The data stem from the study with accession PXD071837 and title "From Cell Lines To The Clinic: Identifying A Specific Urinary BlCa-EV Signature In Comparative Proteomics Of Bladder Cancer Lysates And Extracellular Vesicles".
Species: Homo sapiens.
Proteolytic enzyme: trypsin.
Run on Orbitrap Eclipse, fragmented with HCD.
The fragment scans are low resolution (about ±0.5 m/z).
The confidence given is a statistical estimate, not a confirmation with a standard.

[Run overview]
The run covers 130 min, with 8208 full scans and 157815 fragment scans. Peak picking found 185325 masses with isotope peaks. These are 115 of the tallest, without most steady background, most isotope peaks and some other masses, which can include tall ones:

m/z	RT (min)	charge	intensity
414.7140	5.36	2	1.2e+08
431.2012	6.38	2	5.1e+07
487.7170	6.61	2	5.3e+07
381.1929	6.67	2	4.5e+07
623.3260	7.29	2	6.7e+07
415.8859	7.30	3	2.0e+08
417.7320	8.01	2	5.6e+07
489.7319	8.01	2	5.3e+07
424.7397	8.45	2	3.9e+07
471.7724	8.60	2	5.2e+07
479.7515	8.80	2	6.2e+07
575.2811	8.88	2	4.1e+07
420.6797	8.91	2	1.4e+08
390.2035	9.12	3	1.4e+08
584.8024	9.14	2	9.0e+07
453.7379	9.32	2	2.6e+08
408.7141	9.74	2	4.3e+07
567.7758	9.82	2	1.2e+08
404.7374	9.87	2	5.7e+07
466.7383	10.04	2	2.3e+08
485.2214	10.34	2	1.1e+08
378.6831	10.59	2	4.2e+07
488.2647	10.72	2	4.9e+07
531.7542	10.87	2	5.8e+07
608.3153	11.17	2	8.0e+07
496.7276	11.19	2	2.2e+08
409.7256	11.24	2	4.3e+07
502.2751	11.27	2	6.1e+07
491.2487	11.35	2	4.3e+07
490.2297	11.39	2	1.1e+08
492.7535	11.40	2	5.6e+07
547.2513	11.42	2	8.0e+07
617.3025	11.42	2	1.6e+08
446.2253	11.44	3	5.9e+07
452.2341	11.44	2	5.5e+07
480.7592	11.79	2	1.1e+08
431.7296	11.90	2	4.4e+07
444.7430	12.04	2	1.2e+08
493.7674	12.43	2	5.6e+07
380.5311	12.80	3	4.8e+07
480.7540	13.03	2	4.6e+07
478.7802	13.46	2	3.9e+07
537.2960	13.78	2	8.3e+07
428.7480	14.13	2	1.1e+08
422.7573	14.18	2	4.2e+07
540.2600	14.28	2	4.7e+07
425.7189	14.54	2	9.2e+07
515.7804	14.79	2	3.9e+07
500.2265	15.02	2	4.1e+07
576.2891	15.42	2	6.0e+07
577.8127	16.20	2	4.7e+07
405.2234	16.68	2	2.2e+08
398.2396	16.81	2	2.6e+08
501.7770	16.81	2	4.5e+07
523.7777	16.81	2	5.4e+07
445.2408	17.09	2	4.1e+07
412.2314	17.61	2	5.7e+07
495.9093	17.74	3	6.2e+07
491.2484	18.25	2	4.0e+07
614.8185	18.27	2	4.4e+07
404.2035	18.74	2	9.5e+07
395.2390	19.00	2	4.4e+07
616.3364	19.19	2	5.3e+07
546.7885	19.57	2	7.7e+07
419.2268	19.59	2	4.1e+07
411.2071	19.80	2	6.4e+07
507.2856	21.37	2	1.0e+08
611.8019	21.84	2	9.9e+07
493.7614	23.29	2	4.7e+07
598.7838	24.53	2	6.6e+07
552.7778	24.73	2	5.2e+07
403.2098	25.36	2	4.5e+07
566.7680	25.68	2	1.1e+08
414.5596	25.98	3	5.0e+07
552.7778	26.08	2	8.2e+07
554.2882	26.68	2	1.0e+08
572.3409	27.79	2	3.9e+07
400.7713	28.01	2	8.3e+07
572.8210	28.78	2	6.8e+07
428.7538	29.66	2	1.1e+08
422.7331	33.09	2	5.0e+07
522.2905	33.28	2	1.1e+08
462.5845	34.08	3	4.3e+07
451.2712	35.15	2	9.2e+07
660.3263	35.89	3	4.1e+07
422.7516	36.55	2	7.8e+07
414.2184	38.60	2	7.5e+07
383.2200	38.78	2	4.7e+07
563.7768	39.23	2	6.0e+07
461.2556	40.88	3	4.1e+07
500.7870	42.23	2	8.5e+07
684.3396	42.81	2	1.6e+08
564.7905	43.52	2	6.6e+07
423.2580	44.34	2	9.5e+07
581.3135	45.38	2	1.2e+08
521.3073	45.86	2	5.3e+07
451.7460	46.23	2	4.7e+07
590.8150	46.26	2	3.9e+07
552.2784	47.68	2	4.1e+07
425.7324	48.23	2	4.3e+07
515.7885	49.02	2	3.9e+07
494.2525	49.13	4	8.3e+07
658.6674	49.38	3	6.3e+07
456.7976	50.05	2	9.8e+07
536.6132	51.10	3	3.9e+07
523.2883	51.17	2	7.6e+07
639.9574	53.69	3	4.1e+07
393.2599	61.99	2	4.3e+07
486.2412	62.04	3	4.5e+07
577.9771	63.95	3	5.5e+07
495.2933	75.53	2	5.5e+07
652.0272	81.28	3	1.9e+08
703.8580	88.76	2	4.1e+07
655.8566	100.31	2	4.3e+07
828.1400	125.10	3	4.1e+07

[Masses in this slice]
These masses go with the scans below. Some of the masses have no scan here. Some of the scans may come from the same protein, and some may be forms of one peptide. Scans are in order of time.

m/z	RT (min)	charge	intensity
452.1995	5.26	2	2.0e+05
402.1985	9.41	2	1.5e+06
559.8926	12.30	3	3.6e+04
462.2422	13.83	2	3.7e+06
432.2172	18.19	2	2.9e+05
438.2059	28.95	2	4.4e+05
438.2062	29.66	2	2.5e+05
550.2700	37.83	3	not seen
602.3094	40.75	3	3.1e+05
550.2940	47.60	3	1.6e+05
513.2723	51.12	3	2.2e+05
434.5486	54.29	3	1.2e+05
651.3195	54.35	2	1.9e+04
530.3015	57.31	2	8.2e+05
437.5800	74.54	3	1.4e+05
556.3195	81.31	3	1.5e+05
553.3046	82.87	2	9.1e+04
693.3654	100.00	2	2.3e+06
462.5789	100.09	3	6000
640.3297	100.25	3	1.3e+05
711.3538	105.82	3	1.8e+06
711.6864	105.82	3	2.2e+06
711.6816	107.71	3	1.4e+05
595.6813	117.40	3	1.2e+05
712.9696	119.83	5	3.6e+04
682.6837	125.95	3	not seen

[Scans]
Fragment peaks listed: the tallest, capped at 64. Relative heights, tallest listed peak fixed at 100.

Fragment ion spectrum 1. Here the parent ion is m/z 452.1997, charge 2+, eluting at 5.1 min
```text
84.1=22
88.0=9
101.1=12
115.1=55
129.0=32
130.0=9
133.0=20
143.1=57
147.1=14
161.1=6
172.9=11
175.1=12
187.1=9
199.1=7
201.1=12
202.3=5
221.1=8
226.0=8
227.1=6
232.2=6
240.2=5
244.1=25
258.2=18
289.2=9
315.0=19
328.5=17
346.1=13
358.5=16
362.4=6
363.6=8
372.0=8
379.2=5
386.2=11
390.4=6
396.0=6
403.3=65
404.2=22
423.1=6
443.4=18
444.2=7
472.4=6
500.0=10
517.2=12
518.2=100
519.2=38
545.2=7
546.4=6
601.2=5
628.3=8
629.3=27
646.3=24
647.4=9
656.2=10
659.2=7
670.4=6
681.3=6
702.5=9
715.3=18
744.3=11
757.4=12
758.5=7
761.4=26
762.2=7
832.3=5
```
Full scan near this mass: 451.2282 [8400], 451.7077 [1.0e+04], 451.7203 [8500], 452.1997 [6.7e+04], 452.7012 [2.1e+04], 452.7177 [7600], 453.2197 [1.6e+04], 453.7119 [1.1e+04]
Top candidate: AADQN[Deamidated]GGGGR [near certain, 98%]
From: Derlin-1 (DERL1, Q9BUN8)
Peak identities:
115.1 → a2
143.1 → b2
175.1 → y1
232.2 → y2
240.2 → b3-H2O
258.2 → b3
289.2 → y3
346.1 → y4
386.2 → b4 or y5-NH3
403.3 → y5
404.2 → y5+i
443.4 → parent-H2O²⁺
518.2 → y6
519.2 → y6+i
629.3 → y7-NH3
646.3 → y7
647.4 → y7+i
744.3 → y8-NH3
761.4 → y8
762.2 → y8+i
832.3 → y9

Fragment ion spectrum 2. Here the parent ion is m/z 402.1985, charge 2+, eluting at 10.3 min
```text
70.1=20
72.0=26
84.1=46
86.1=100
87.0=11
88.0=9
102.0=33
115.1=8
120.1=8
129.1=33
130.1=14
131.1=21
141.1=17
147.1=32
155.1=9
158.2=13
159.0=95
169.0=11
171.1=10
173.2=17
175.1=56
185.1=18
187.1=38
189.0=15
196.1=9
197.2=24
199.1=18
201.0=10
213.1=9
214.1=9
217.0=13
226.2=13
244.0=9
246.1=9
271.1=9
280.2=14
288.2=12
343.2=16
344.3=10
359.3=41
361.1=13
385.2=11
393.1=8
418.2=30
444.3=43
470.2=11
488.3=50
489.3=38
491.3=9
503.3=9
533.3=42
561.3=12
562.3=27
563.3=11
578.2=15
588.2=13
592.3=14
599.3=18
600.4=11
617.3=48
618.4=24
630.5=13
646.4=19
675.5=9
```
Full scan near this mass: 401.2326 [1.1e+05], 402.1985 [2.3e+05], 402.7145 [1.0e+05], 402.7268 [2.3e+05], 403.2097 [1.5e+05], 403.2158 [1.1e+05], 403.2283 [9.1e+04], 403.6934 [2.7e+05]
Top candidate: DAEEALR [near certain, 98%]
From: Torsin-1A-interacting protein 1 (TOR1AIP1, Q5JTV8)
Peak identities:
86.1 → imm. L/I
159.0 → a2
169.0 → b2-H2O
175.1 → y1
187.1 → b2
288.2 → y2
359.3 → y3
393.1 → parent-H2O²⁺
488.3 → y4
599.3 → y5-H2O
617.3 → y5
618.4 → y5+i

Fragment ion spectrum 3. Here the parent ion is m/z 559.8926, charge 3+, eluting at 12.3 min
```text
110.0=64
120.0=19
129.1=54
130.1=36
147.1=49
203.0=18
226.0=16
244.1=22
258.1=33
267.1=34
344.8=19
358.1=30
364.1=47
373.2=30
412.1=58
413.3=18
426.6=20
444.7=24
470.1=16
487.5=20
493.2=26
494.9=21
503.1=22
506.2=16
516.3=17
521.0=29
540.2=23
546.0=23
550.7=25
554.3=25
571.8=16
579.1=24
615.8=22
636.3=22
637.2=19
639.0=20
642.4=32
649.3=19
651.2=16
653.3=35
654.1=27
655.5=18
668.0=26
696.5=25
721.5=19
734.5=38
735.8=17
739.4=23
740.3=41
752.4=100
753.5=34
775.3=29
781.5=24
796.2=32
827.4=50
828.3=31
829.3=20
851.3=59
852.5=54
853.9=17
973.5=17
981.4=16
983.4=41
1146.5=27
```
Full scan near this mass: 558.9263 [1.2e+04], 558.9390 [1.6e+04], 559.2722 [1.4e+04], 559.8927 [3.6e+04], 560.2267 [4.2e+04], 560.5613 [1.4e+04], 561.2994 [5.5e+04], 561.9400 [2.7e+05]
Top candidate: SSGYHYGVSSC[Carbamidomethyl]EGC[Carbamidomethyl]K [near certain, 99%]
From: Retinoic acid receptor gamma (RARG, P13631)
Peak identities:
110.0 → imm. H
129.1 → y1-H2O
147.1 → y1
364.1 → y3
426.6 → b8²⁺
470.1 → b9²⁺
493.2 → y4
642.4 → y11²⁺
653.3 → y5
740.3 → y6
752.4 → y13²⁺
796.2 → y14²⁺
827.4 → y7
828.3 → y7+i
851.3 → b8
983.4 → y9
1146.5 → y10

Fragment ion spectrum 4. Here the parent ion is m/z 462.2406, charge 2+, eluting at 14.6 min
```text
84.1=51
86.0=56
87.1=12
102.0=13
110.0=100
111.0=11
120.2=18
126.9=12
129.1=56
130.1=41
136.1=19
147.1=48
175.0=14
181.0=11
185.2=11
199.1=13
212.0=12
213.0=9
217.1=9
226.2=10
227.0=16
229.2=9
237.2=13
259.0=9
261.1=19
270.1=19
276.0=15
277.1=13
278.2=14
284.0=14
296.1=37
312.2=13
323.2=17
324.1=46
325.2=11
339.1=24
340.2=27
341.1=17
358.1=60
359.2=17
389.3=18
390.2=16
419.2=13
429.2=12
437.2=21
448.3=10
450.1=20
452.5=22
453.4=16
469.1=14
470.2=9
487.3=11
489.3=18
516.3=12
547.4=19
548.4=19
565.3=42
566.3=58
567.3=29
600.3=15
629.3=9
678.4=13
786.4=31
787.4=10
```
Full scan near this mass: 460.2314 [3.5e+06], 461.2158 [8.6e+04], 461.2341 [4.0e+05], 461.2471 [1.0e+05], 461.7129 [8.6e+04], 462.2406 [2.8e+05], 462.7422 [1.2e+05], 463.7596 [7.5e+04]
Top candidate: HWLEPNK [near certain, 99%]
From: FERM domain-containing protein 3 (FRMD3, A2A2Y4)
Peak identities:
86.0 → imm. L/I
129.1 → y1-H2O
147.1 → y1
261.1 → y2
296.1 → a2
324.1 → b2
340.2 → y3-H2O
358.1 → y3
359.2 → y3+i
419.2 → b3-H2O
437.2 → b3
487.3 → y4
566.3 → b4
567.3 → b4+i
600.3 → y5
786.4 → y6
787.4 → y6+i

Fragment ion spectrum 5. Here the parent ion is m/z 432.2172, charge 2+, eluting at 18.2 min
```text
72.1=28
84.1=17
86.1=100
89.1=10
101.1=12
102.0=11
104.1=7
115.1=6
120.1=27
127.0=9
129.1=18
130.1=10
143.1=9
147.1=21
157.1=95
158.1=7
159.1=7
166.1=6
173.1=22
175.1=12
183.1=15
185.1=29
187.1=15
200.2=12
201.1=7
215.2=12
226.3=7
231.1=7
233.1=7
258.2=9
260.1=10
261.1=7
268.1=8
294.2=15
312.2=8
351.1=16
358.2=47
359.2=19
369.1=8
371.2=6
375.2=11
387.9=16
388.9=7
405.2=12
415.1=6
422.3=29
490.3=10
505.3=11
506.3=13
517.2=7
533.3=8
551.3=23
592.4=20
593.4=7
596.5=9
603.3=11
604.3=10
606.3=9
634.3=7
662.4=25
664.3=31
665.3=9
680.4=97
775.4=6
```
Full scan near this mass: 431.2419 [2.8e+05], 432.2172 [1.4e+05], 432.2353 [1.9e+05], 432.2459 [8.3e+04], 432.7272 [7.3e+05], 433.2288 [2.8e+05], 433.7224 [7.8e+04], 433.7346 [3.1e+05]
Top candidate: GDVSFPGGK [near certain, 99%]
From: Mitochondrial coenzyme A diphosphatase NUDT8 (NUDT8, Q8WV74)
Peak identities:
72.1 → imm. V
120.1 → imm. F
129.1 → y1-H2O
147.1 → y1
173.1 → b2
187.1 → y2-NH3
358.2 → y4
505.3 → y5
506.3 → b5
592.4 → y6
593.4 → y6+i
603.3 → b6

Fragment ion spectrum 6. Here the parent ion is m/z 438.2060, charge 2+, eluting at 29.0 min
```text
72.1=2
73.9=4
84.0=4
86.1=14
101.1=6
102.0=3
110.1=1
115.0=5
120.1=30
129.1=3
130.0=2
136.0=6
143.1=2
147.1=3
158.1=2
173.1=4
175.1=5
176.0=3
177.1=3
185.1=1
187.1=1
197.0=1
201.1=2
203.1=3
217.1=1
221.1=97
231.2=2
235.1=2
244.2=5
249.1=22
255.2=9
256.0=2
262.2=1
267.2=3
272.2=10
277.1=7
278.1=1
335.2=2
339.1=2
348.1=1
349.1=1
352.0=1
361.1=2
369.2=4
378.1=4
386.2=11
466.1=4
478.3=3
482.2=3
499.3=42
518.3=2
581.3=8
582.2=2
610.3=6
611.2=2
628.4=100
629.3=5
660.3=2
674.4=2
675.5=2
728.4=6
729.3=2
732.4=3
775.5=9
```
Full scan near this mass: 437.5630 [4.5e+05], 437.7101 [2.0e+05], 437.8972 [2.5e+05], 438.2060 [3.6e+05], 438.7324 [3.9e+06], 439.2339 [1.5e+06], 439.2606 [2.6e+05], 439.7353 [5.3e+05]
Top candidate: AASM[Oxidation]NHTK [likely, 80%]
From: Protein sel-1 homolog 1 (SEL1L, Q9UBV2), if the peptide is right
Peak identities:
115.0 → a2
129.1 → y1-H2O
143.1 → b2
147.1 → y1
482.2 → y4-NH3
499.3 → y4
610.3 → b6-H2O
628.4 → b6

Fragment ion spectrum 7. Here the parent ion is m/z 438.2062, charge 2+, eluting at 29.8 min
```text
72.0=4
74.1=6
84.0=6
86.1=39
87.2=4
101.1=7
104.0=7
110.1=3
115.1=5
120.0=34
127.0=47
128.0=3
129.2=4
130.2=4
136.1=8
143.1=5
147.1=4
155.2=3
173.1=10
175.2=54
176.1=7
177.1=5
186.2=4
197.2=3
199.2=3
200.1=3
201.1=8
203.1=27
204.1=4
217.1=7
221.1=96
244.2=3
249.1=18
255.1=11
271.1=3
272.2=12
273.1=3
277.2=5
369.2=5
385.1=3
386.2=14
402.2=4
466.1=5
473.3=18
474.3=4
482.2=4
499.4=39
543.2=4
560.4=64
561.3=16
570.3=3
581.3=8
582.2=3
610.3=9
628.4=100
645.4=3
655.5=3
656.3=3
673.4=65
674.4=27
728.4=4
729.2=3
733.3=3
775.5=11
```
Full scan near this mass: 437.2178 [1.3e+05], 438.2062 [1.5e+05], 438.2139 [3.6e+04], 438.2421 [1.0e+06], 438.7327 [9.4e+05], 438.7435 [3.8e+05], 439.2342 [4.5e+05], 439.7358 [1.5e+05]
Top candidate: AASM[Oxidation]NHTK [very likely, 95%]
From: Protein sel-1 homolog 1 (SEL1L, Q9UBV2)
Peak identities:
110.1 → imm. H
115.1 → a2
129.2 → y1-H2O
143.1 → b2
147.1 → y1
385.1 → y3
473.3 → b5-H2O
482.2 → y4-NH3
499.4 → y4
610.3 → b6-H2O
628.4 → b6
733.3 → y6

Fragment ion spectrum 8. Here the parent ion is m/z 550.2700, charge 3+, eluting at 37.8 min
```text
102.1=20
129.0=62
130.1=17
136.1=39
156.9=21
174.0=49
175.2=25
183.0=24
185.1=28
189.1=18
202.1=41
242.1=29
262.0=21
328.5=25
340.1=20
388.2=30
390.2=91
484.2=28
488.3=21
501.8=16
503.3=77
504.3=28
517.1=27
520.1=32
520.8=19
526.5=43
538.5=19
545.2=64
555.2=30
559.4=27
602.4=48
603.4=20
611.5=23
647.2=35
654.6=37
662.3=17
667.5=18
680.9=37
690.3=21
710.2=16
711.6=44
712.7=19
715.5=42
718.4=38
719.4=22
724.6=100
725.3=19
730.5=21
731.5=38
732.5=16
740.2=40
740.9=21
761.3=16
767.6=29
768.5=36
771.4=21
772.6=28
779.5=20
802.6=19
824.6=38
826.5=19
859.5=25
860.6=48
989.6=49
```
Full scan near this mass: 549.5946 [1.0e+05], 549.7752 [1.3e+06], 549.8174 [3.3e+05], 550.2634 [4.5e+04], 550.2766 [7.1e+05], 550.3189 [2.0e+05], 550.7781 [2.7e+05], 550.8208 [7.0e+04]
Top candidate: NSSGWKEEEVLQSR [near certain, 99%]
From: ETS-related transcription factor Elf-3 (ELF3, P78545)
Peak identities:
174.0 → a2
202.1 → b2
262.0 → y2
390.2 → y3
503.3 → y4
504.3 → y4+i
559.4 → y9²⁺
602.4 → y5
603.4 → y5+i
680.9 → y11²⁺
724.6 → y12²⁺
731.5 → y6
732.5 → y6+i
771.4 → b7-H2O
860.6 → y7
989.6 → y8

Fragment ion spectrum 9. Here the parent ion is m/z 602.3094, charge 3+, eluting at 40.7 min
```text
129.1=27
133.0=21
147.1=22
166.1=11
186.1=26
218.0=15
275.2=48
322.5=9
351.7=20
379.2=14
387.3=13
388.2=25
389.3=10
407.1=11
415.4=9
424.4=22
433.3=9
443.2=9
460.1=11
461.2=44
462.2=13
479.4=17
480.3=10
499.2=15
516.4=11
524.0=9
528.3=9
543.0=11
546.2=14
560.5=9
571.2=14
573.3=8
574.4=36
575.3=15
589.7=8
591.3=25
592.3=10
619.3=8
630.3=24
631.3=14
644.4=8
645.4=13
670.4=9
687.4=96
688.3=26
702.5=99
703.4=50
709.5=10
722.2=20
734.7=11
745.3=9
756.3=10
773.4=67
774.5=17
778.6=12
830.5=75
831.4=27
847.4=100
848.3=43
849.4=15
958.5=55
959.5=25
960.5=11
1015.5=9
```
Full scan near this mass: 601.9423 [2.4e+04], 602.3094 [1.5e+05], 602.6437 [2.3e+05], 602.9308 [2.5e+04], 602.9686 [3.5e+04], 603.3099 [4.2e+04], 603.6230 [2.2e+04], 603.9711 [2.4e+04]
Top candidate: EEEC[Carbamidomethyl]GKVVETKQQLK [likely, 75%] or LINEMGGMQQVTDLKK [long shot, 10%]
From: Coiled-coil domain-containing protein 144A (CCDC144A, A2RUR9) (or a close relative), if the peptide is right
Peak identities for the leading candidate:
129.1 → y1-H2O
147.1 → y1
388.2 → y3 or b3
516.4 → y4
644.4 → y5
645.4 → b11²⁺
709.5 → y12²⁺ or b12²⁺
745.3 → y6
773.4 → b13²⁺

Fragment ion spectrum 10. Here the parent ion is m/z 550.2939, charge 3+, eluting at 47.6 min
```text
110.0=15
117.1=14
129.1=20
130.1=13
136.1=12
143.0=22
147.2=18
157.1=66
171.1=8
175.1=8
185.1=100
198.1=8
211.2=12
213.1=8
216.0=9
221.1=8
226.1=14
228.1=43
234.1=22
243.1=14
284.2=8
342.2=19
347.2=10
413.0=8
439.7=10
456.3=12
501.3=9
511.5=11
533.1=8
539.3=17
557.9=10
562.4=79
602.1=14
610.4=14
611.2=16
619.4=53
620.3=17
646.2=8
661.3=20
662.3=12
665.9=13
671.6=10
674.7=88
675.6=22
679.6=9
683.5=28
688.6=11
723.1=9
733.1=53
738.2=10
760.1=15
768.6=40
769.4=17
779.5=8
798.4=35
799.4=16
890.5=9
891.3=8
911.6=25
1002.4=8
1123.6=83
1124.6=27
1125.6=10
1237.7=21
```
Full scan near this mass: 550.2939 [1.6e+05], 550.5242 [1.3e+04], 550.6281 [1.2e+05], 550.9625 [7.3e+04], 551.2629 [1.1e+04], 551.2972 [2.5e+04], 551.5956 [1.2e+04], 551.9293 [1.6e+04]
Top candidate: LAVQNPDLHNAELSK [near certain, 99%]
From: Transcription factor SOX-7 (SOX7, Q9BT81)
Peak identities:
110.0 → imm. H
129.1 → y1-H2O
147.2 → y1
157.1 → a2
185.1 → b2
234.1 → y2
284.2 → b3
347.2 → y3
456.3 → y8²⁺ or y12³⁺
562.4 → y10²⁺
619.4 → y11²⁺
661.3 → y6
683.5 → y12²⁺
733.1 → y13²⁺
768.6 → y14²⁺
798.4 → y7
799.4 → y7+i
911.6 → y8
1123.6 → y10
1124.6 → y10+i
1237.7 → y11

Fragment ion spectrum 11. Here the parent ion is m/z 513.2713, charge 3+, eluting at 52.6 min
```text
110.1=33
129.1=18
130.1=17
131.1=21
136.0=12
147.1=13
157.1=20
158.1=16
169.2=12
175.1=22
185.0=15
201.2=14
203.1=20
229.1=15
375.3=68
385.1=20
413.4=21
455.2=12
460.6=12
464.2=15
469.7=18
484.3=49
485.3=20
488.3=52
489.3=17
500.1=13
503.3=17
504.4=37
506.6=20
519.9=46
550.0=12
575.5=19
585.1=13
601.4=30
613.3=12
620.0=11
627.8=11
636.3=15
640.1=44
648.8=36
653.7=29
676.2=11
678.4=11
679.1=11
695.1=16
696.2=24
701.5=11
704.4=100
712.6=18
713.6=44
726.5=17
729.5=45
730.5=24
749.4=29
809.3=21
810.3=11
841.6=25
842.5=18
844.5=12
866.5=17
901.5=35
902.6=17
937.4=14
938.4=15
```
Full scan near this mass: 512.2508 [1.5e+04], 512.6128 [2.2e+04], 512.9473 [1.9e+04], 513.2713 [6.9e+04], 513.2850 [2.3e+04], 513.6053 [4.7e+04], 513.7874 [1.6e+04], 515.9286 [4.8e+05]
Top candidate: LQEEHGDQLLSIR [near certain, 99%]
From: Microtubule-associated tumor suppressor candidate 2 (MTUS2, Q5JR59)
Peak identities:
110.1 → imm. H
157.1 → y1-H2O
175.1 → y1
375.3 → y3
469.7 → b8²⁺ or y12-H2O³⁺
488.3 → y4
489.3 → y4+i
519.9 → y9²⁺
601.4 → y5
648.8 → y11²⁺
729.5 → y6
730.5 → y6+i
809.3 → b7
810.3 → b7+i
844.5 → y7
901.5 → y8
902.6 → y8+i
937.4 → b8

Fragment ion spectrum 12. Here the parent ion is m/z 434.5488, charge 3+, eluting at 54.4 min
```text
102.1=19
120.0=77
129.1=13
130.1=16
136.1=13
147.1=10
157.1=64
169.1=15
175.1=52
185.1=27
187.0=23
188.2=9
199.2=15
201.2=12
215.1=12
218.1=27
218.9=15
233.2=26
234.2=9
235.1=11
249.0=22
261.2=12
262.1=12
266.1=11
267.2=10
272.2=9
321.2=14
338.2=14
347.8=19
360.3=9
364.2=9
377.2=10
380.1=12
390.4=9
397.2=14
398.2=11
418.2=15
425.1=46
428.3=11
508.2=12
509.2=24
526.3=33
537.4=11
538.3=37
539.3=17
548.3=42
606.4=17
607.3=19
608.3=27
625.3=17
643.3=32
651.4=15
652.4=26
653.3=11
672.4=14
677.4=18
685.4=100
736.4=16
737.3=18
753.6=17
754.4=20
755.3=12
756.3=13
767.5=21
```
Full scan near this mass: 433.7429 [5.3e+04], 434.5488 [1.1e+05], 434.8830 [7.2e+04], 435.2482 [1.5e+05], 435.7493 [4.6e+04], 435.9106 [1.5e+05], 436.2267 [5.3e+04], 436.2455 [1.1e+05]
Top candidate: QHMEVELPYR [near certain, 99%]
From: Sphingosine-1-phosphate phosphatase 1 (SGPP1, Q9BX95)
Peak identities:
136.1 → imm. Y
157.1 → y1-H2O
175.1 → y1
199.2 → b3²⁺
266.1 → b2
321.2 → y2-NH3
338.2 → y2
397.2 → b3
418.2 → y3-NH3
508.2 → b4-H2O
509.2 → b4-NH3
526.3 → b4
548.3 → y4
607.3 → b5-H2O
625.3 → b5
677.4 → y5
754.4 → b6
755.3 → b6+i

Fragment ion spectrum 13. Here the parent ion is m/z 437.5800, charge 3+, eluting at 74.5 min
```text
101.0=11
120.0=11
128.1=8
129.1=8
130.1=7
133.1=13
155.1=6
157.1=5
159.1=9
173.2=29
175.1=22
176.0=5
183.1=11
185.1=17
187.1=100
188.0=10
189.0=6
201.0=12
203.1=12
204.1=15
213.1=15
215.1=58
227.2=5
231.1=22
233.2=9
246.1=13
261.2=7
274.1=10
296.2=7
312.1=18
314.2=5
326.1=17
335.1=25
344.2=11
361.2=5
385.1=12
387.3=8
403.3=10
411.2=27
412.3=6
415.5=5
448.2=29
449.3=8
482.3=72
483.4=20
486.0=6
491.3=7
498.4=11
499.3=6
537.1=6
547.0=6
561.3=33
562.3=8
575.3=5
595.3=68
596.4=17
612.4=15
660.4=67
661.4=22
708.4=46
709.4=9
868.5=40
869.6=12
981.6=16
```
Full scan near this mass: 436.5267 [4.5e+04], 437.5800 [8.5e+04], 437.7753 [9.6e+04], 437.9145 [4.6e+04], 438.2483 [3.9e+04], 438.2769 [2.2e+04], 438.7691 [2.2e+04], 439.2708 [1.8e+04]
Top candidate: VTELC[Carbamidomethyl]LLAVHR [near certain, 99%]
From: Three-prime repair exonuclease 1 (TREX1, Q9NSU2)
Peak identities:
173.2 → a2
175.1 → y1
183.1 → b2-H2O
201.0 → b2
312.1 → y2
411.2 → y3
412.3 → y3+i
482.3 → y4
483.4 → y4+i
595.3 → y5
596.4 → y5+i
708.4 → y6
709.4 → y6+i
868.5 → y7
869.6 → y7+i
981.6 → y8

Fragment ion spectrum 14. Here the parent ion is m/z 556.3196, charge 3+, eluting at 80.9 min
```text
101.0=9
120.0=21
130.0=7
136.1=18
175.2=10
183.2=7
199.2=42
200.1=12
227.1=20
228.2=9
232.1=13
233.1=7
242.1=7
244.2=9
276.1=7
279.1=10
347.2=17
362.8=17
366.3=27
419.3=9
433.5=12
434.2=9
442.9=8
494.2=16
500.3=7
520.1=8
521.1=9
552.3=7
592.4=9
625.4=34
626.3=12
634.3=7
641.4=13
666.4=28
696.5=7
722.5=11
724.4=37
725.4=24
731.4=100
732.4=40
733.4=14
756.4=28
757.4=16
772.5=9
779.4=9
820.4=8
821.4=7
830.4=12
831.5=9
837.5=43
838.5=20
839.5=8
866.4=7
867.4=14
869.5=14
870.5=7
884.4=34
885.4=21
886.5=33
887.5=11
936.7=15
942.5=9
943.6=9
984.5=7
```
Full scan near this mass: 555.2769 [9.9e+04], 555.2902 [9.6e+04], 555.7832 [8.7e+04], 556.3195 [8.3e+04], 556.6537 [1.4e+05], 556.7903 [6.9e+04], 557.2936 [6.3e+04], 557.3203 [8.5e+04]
Top candidate: ARPASAAVLVPLC[Carbamidomethyl]SVR [near certain, 99%]
From: Mitochondrial coenzyme A diphosphatase NUDT8 (NUDT8, Q8WV74)
Peak identities:
175.2 → y1
242.1 → b5²⁺
362.8 → b8²⁺
366.3 → y6²⁺
419.3 → b9²⁺
521.1 → y4
625.4 → b7
626.3 → b7+i
634.3 → y5
696.5 → a8
724.4 → b8
731.4 → y6
732.4 → y6+i
830.4 → y7
837.5 → b9
838.5 → b9+i
936.7 → b10
943.6 → y8

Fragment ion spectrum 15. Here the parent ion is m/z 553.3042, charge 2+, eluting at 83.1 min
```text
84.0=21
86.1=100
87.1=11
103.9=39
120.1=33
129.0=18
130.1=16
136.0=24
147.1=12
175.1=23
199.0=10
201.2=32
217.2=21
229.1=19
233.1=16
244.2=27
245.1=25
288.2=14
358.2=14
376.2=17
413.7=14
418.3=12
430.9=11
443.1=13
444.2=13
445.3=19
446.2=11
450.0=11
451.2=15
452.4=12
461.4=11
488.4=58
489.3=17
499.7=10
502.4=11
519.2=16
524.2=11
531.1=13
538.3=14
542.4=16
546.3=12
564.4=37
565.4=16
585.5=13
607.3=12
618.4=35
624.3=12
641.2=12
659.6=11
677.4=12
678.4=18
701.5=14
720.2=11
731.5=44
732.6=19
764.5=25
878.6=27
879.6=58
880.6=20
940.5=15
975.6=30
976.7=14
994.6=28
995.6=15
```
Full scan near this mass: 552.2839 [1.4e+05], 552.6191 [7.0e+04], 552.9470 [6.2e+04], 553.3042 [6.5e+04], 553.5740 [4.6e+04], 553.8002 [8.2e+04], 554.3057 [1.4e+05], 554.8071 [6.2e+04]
Top candidate: AGPFSGTLSIR [near certain, 98%]
From: Isoform 5-HT4(I) of 5-hydroxytryptamine receptor 4 (HTR4, Q13639-8)
Peak identities:
86.1 → imm. L/I
120.1 → imm. F
129.0 → b2
175.1 → y1
288.2 → y2
488.4 → y4
489.3 → y4+i
618.4 → b7
731.5 → b8
732.6 → b8+i
880.6 → y8

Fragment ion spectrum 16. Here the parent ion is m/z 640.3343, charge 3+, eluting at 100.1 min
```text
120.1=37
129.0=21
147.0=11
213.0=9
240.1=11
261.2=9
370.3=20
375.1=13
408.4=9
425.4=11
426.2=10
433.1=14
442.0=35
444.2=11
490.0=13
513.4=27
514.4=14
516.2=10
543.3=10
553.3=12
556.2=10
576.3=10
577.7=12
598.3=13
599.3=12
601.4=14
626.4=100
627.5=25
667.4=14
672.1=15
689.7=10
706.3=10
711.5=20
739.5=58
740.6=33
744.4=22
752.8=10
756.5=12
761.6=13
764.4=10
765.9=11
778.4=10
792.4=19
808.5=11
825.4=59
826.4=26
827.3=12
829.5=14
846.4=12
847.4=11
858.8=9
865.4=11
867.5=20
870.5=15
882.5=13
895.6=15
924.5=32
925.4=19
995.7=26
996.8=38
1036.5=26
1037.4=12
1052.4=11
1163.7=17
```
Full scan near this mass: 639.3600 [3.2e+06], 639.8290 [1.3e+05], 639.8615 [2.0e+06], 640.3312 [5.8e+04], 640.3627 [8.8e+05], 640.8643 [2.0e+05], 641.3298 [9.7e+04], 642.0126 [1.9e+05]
Top candidate: RLENLLQQVSAEDFEK [near certain, 99%]
From: Dedicator of cytokinesis protein 8 (DOCK8, Q8NF50)
Peak identities:
120.1 → imm. F
147.0 → y1
370.3 → b6²⁺
513.4 → b4
626.4 → b5
627.5 → b5+i
667.4 → y5
711.5 → a6
739.5 → b6
740.6 → b6+i
825.4 → y7
826.4 → y7+i
867.5 → b7
924.5 → y8
925.4 → y8+i
995.7 → b8
1052.4 → y9
1163.7 → b10-H2O

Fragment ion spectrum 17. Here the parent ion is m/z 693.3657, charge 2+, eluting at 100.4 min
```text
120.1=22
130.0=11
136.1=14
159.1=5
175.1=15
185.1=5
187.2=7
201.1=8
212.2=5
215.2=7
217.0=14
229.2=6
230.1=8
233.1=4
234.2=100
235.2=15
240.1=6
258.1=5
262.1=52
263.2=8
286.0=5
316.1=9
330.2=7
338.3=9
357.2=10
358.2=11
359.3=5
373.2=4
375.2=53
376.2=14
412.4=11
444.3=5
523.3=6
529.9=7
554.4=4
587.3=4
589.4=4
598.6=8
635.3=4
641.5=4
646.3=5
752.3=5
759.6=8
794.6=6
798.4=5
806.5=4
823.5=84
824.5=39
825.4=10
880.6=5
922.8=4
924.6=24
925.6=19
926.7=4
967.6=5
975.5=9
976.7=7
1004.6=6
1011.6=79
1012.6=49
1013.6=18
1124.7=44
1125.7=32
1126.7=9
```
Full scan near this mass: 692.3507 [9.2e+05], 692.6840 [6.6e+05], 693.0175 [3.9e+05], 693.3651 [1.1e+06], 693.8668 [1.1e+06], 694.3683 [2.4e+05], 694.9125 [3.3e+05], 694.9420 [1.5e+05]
Top candidate: NFLSTPQFLYR [near certain, 99%]
From: Derlin-1 (DERL1, Q9BUN8)
Peak identities:
120.1 → imm. F
136.1 → imm. Y
175.1 → y1
234.2 → a2
262.1 → b2
338.3 → y2
357.2 → b3-H2O
358.2 → b3-NH3
375.2 → b3
376.2 → b3+i
412.4 → y6²⁺
444.3 → b4-H2O
806.5 → y6-NH3
823.5 → y6
824.5 → y6+i
924.6 → y7
1011.6 → y8
1012.6 → y8+i
1124.7 → y9
1125.7 → y9+i

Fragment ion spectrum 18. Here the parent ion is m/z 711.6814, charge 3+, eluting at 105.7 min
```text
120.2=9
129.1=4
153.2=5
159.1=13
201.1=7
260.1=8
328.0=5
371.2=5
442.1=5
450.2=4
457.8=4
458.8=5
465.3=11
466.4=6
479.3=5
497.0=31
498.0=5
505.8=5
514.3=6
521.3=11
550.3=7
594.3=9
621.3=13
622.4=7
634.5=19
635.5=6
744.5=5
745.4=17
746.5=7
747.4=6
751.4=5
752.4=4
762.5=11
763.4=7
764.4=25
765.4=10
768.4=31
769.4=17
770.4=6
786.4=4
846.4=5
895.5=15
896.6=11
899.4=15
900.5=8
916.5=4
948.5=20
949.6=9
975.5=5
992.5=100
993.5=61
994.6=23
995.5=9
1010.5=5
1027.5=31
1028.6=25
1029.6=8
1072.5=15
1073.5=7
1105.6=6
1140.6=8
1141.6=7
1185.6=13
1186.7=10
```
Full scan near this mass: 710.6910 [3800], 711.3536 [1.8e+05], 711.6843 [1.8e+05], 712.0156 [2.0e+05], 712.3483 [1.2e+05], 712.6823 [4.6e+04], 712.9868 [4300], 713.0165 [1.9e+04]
Top candidate: LNHNAAFMQ[Deamidated]IPMGLEGNFK [likely, 80%] or LNHNAAFMQIPMGLEGNFK selected as M+1 [long shot, 10%]
From: Elongation factor G, mitochondrial (GFM1, Q96RP9)
Peak identities for the leading candidate:
120.2 → imm. F
129.1 → y1-H2O
465.3 → y4
479.3 → b4
497.0 → y9²⁺
505.8 → b9-H2O²⁺
550.3 → b5
594.3 → y5
621.3 → b6
622.4 → b6+i
751.4 → b7-NH3
764.4 → y7
765.4 → y7+i
768.4 → b7
769.4 → b7+i
895.5 → y8
899.4 → b8
900.5 → b8+i
975.5 → y9-NH3
992.5 → y9
993.5 → y9+i
1105.6 → y10

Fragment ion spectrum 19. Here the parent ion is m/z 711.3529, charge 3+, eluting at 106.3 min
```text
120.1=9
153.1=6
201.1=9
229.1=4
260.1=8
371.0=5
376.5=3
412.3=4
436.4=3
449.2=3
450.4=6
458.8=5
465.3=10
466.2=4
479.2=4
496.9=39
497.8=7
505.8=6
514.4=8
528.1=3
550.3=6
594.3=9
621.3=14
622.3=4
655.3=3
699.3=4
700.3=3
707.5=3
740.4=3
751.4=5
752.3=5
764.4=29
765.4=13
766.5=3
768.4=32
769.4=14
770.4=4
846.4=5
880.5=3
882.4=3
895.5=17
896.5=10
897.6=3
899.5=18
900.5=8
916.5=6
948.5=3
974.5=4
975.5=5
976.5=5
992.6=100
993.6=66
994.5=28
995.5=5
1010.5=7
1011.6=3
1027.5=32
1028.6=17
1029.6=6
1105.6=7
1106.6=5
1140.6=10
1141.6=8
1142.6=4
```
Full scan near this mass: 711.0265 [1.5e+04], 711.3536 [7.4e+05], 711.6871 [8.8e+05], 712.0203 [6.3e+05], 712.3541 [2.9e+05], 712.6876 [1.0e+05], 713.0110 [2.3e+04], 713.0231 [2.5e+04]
Top candidate: LNHNAAFMQIPMGLEGNFK [near certain, 99%]
From: Elongation factor G, mitochondrial (GFM1, Q96RP9)
Peak identities:
120.1 → imm. F
465.3 → y4
466.2 → y4+i
479.2 → b4
496.9 → y9²⁺
514.4 → b9²⁺
550.3 → b5
594.3 → y5
621.3 → b6
622.3 → b6+i
707.5 → y6
740.4 → a7
751.4 → b7-NH3
764.4 → y7
765.4 → y7+i
768.4 → b7
769.4 → b7+i
882.4 → b8-NH3
895.5 → y8
896.5 → y8+i
899.5 → b8
900.5 → b8+i
974.5 → y9-H2O
975.5 → y9-NH3
992.6 → y9
1027.5 → b9
1028.6 → b9+i
1105.6 → y10
1106.6 → y10+i
1140.6 → b10
1141.6 → b10+i

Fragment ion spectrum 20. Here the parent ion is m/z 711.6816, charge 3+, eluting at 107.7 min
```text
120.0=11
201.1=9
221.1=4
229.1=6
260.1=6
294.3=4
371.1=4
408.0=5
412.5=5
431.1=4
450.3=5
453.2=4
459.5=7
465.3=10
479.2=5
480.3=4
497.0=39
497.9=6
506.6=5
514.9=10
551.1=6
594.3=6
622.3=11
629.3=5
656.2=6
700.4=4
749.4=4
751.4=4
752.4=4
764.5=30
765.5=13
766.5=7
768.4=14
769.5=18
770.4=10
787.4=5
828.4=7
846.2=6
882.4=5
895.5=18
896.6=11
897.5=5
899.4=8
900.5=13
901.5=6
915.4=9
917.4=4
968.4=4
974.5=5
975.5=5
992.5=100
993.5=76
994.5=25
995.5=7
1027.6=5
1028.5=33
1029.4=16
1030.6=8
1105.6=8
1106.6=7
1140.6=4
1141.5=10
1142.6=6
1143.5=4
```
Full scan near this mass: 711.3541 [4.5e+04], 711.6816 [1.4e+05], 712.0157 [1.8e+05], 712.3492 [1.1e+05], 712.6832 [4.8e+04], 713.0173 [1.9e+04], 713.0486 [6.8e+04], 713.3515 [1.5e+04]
Against scan 19, the neutral mass is about 0.99 Da heavier. The peaks in common include scan 19's b9²⁺, y4, y5, y7, y8, y9, y9²⁺ and y10.
Top candidate: LN[Deamidated]HNAAFMQIPMGLEGNFK [likely, 80%] or LNHN[Deamidated]AAFMQIPMGLEGNFK [long shot, 15%]
From: Elongation factor G, mitochondrial (GFM1, Q96RP9)
Peak identities for the leading candidate:
120.0 → imm. F
201.1 → a2
229.1 → b2
294.3 → y2
465.3 → y4
497.0 → y9²⁺
514.9 → b9²⁺
594.3 → y5
622.3 → b6
751.4 → b7-H2O
764.5 → y7
765.5 → y7+i
769.5 → b7
882.4 → b8-H2O
895.5 → y8
896.6 → y8+i
900.5 → b8
901.5 → b8+i
974.5 → y9-H2O
992.5 → y9
993.5 → y9+i
1028.5 → b9
1029.4 → b9+i
1105.6 → y10
1106.6 → y10+i
1141.5 → b10
1142.6 → b10+i

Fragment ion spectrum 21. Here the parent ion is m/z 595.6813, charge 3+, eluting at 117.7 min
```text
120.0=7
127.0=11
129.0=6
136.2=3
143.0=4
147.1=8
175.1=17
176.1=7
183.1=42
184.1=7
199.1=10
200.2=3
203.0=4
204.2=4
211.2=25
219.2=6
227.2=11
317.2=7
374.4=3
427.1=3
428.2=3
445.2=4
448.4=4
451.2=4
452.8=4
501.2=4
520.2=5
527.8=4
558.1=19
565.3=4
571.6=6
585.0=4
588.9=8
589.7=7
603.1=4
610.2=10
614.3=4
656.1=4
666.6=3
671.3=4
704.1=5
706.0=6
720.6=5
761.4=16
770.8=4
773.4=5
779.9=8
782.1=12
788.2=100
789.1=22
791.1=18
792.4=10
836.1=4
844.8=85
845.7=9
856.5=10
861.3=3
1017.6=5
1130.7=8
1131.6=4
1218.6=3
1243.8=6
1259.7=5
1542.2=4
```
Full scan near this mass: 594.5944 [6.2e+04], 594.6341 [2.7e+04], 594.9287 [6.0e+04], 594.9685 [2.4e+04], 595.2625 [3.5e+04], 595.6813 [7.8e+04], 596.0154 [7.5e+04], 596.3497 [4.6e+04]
Top candidate: PLYENLRDILLQGLK [near certain, 99%]
From: Serine/threonine-protein kinase VRK1 (VRK1, Q99986)
Peak identities:
129.0 → y1-H2O
136.2 → imm. Y
147.1 → y1
183.1 → a2
211.2 → b2
317.2 → y3
374.4 → b3
445.2 → y4
501.2 → b8²⁺
558.1 → b9²⁺ or y5
585.0 → y10²⁺
614.3 → b10²⁺
788.2 → y13²⁺
844.8 → y14²⁺

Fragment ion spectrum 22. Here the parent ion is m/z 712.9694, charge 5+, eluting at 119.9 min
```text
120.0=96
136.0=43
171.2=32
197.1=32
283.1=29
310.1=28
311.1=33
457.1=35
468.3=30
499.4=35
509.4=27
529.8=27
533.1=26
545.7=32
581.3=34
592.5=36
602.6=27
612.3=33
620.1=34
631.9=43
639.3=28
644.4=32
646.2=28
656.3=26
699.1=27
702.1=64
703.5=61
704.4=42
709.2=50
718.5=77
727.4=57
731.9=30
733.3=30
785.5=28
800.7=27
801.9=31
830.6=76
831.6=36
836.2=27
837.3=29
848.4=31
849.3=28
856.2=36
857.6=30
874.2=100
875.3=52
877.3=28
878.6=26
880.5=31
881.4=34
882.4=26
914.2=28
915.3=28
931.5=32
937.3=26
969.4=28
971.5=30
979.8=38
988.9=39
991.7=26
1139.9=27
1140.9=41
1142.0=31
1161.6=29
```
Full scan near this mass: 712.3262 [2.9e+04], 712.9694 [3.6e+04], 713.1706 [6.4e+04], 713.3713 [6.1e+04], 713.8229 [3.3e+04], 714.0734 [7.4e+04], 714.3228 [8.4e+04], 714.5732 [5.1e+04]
Top candidate: QLSPTEAFPVLVGDMDNSGSLNAQVIHQLGPGLR [very likely, 90%]
From: Mitochondrial import receptor subunit TOM40 homolog (TOMM40, O96008)
Peak identities:
120.0 → imm. F
499.4 → y5
612.3 → y6
639.3 → b6-NH3
656.3 → b6
702.1 → y13²⁺
727.4 → b7
830.6 → y16²⁺
874.2 → y17²⁺
877.3 → y8
969.4 → y28³⁺
971.5 → b9
979.8 → b19²⁺
988.9 → y19²⁺
1139.9 → y22²⁺

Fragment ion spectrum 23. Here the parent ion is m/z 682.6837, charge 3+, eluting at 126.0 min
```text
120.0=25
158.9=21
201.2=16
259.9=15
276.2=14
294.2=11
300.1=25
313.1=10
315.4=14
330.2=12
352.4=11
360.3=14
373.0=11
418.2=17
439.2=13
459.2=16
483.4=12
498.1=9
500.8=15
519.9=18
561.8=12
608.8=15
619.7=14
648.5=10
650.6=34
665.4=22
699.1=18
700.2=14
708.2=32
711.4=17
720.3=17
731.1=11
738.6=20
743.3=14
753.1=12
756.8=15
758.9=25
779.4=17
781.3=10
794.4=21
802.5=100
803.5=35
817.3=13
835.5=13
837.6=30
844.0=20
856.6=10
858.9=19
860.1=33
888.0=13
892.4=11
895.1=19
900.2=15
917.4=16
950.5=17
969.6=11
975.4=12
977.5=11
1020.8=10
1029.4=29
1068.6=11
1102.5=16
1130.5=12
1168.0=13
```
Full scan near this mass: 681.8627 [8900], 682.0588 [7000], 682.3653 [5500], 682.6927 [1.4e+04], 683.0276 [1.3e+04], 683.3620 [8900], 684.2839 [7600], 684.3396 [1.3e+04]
Top candidate: ETVISGMGELHLEIYAQR [very likely, 90%]
From: Elongation factor G, mitochondrial (GFM1, Q96RP9)
Peak identities:
330.2 → b3
650.6 → y5
699.1 → b13²⁺
758.9 → y13²⁺
779.4 → y6
802.5 → y14²⁺
858.9 → y15²⁺
892.4 → y7
1029.4 → y8

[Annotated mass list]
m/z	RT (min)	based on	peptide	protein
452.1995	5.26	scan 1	AADQN[Deamidated]GGGGR	DERL1
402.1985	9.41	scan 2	DAEEALR	TOR1AIP1
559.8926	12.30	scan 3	SSGYHYGVSSC[Carbamidomethyl]EGC[Carbamidomethyl]K	RARG
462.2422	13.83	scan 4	HWLEPNK	FRMD3
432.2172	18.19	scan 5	GDVSFPGGK	NUDT8
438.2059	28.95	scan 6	AASM[Oxidation]NHTK (uncertain)	SEL1L, if the peptide is right
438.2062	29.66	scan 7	AASM[Oxidation]NHTK	SEL1L
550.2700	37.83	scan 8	NSSGWKEEEVLQSR	ELF3
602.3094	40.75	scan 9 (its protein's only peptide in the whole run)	EEEC[Carbamidomethyl]GKVVETKQQLK (uncertain)	CCDC144A (or a close relative), if the peptide is right (rests on one peptide)
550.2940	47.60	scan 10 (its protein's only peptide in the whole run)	LAVQNPDLHNAELSK	SOX7 (rests on one peptide)
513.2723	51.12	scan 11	LQEEHGDQLLSIR	MTUS2
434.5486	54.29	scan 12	QHMEVELPYR	SGPP1
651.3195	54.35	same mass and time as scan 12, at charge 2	QHMEVELPYR	SGPP1
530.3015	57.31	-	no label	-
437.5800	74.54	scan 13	VTELC[Carbamidomethyl]LLAVHR	TREX1
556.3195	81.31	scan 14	ARPASAAVLVPLC[Carbamidomethyl]SVR	NUDT8
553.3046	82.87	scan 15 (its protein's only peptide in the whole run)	AGPFSGTLSIR	HTR4 (rests on one peptide)
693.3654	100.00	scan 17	NFLSTPQFLYR	DERL1
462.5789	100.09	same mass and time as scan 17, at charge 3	NFLSTPQFLYR	DERL1
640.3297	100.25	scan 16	RLENLLQQVSAEDFEK	DOCK8
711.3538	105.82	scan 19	LNHNAAFMQIPMGLEGNFK	GFM1
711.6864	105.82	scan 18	LNHNAAFMQ[Deamidated]IPMGLEGNFK (uncertain)	GFM1
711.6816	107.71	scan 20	LN[Deamidated]HNAAFMQIPMGLEGNFK (site uncertain)	GFM1
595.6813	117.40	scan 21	PLYENLRDILLQGLK	VRK1
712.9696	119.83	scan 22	QLSPTEAFPVLVGDMDNSGSLNAQVIHQLGPGLR	TOMM40
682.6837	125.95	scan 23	ETVISGMGELHLEIYAQR	GFM1

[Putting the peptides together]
- Scans 1 and 17: 2 peptides of Derlin-1 (DERL1, Q9BUN8). These scans cover residues 198-208 and 230-239 of its 251 residues.
- Scans 5 and 14: 2 peptides of Mitochondrial coenzyme A diphosphatase NUDT8 (NUDT8, Q8WV74). These scans cover residues 27-42 and 62-70 of its 236 residues.
- Scans 18, 19, 20 and 23: 2 peptides of Elongation factor G, mitochondrial (GFM1, Q96RP9). These scans cover residues 194-212 and 490-507 of its 751 residues.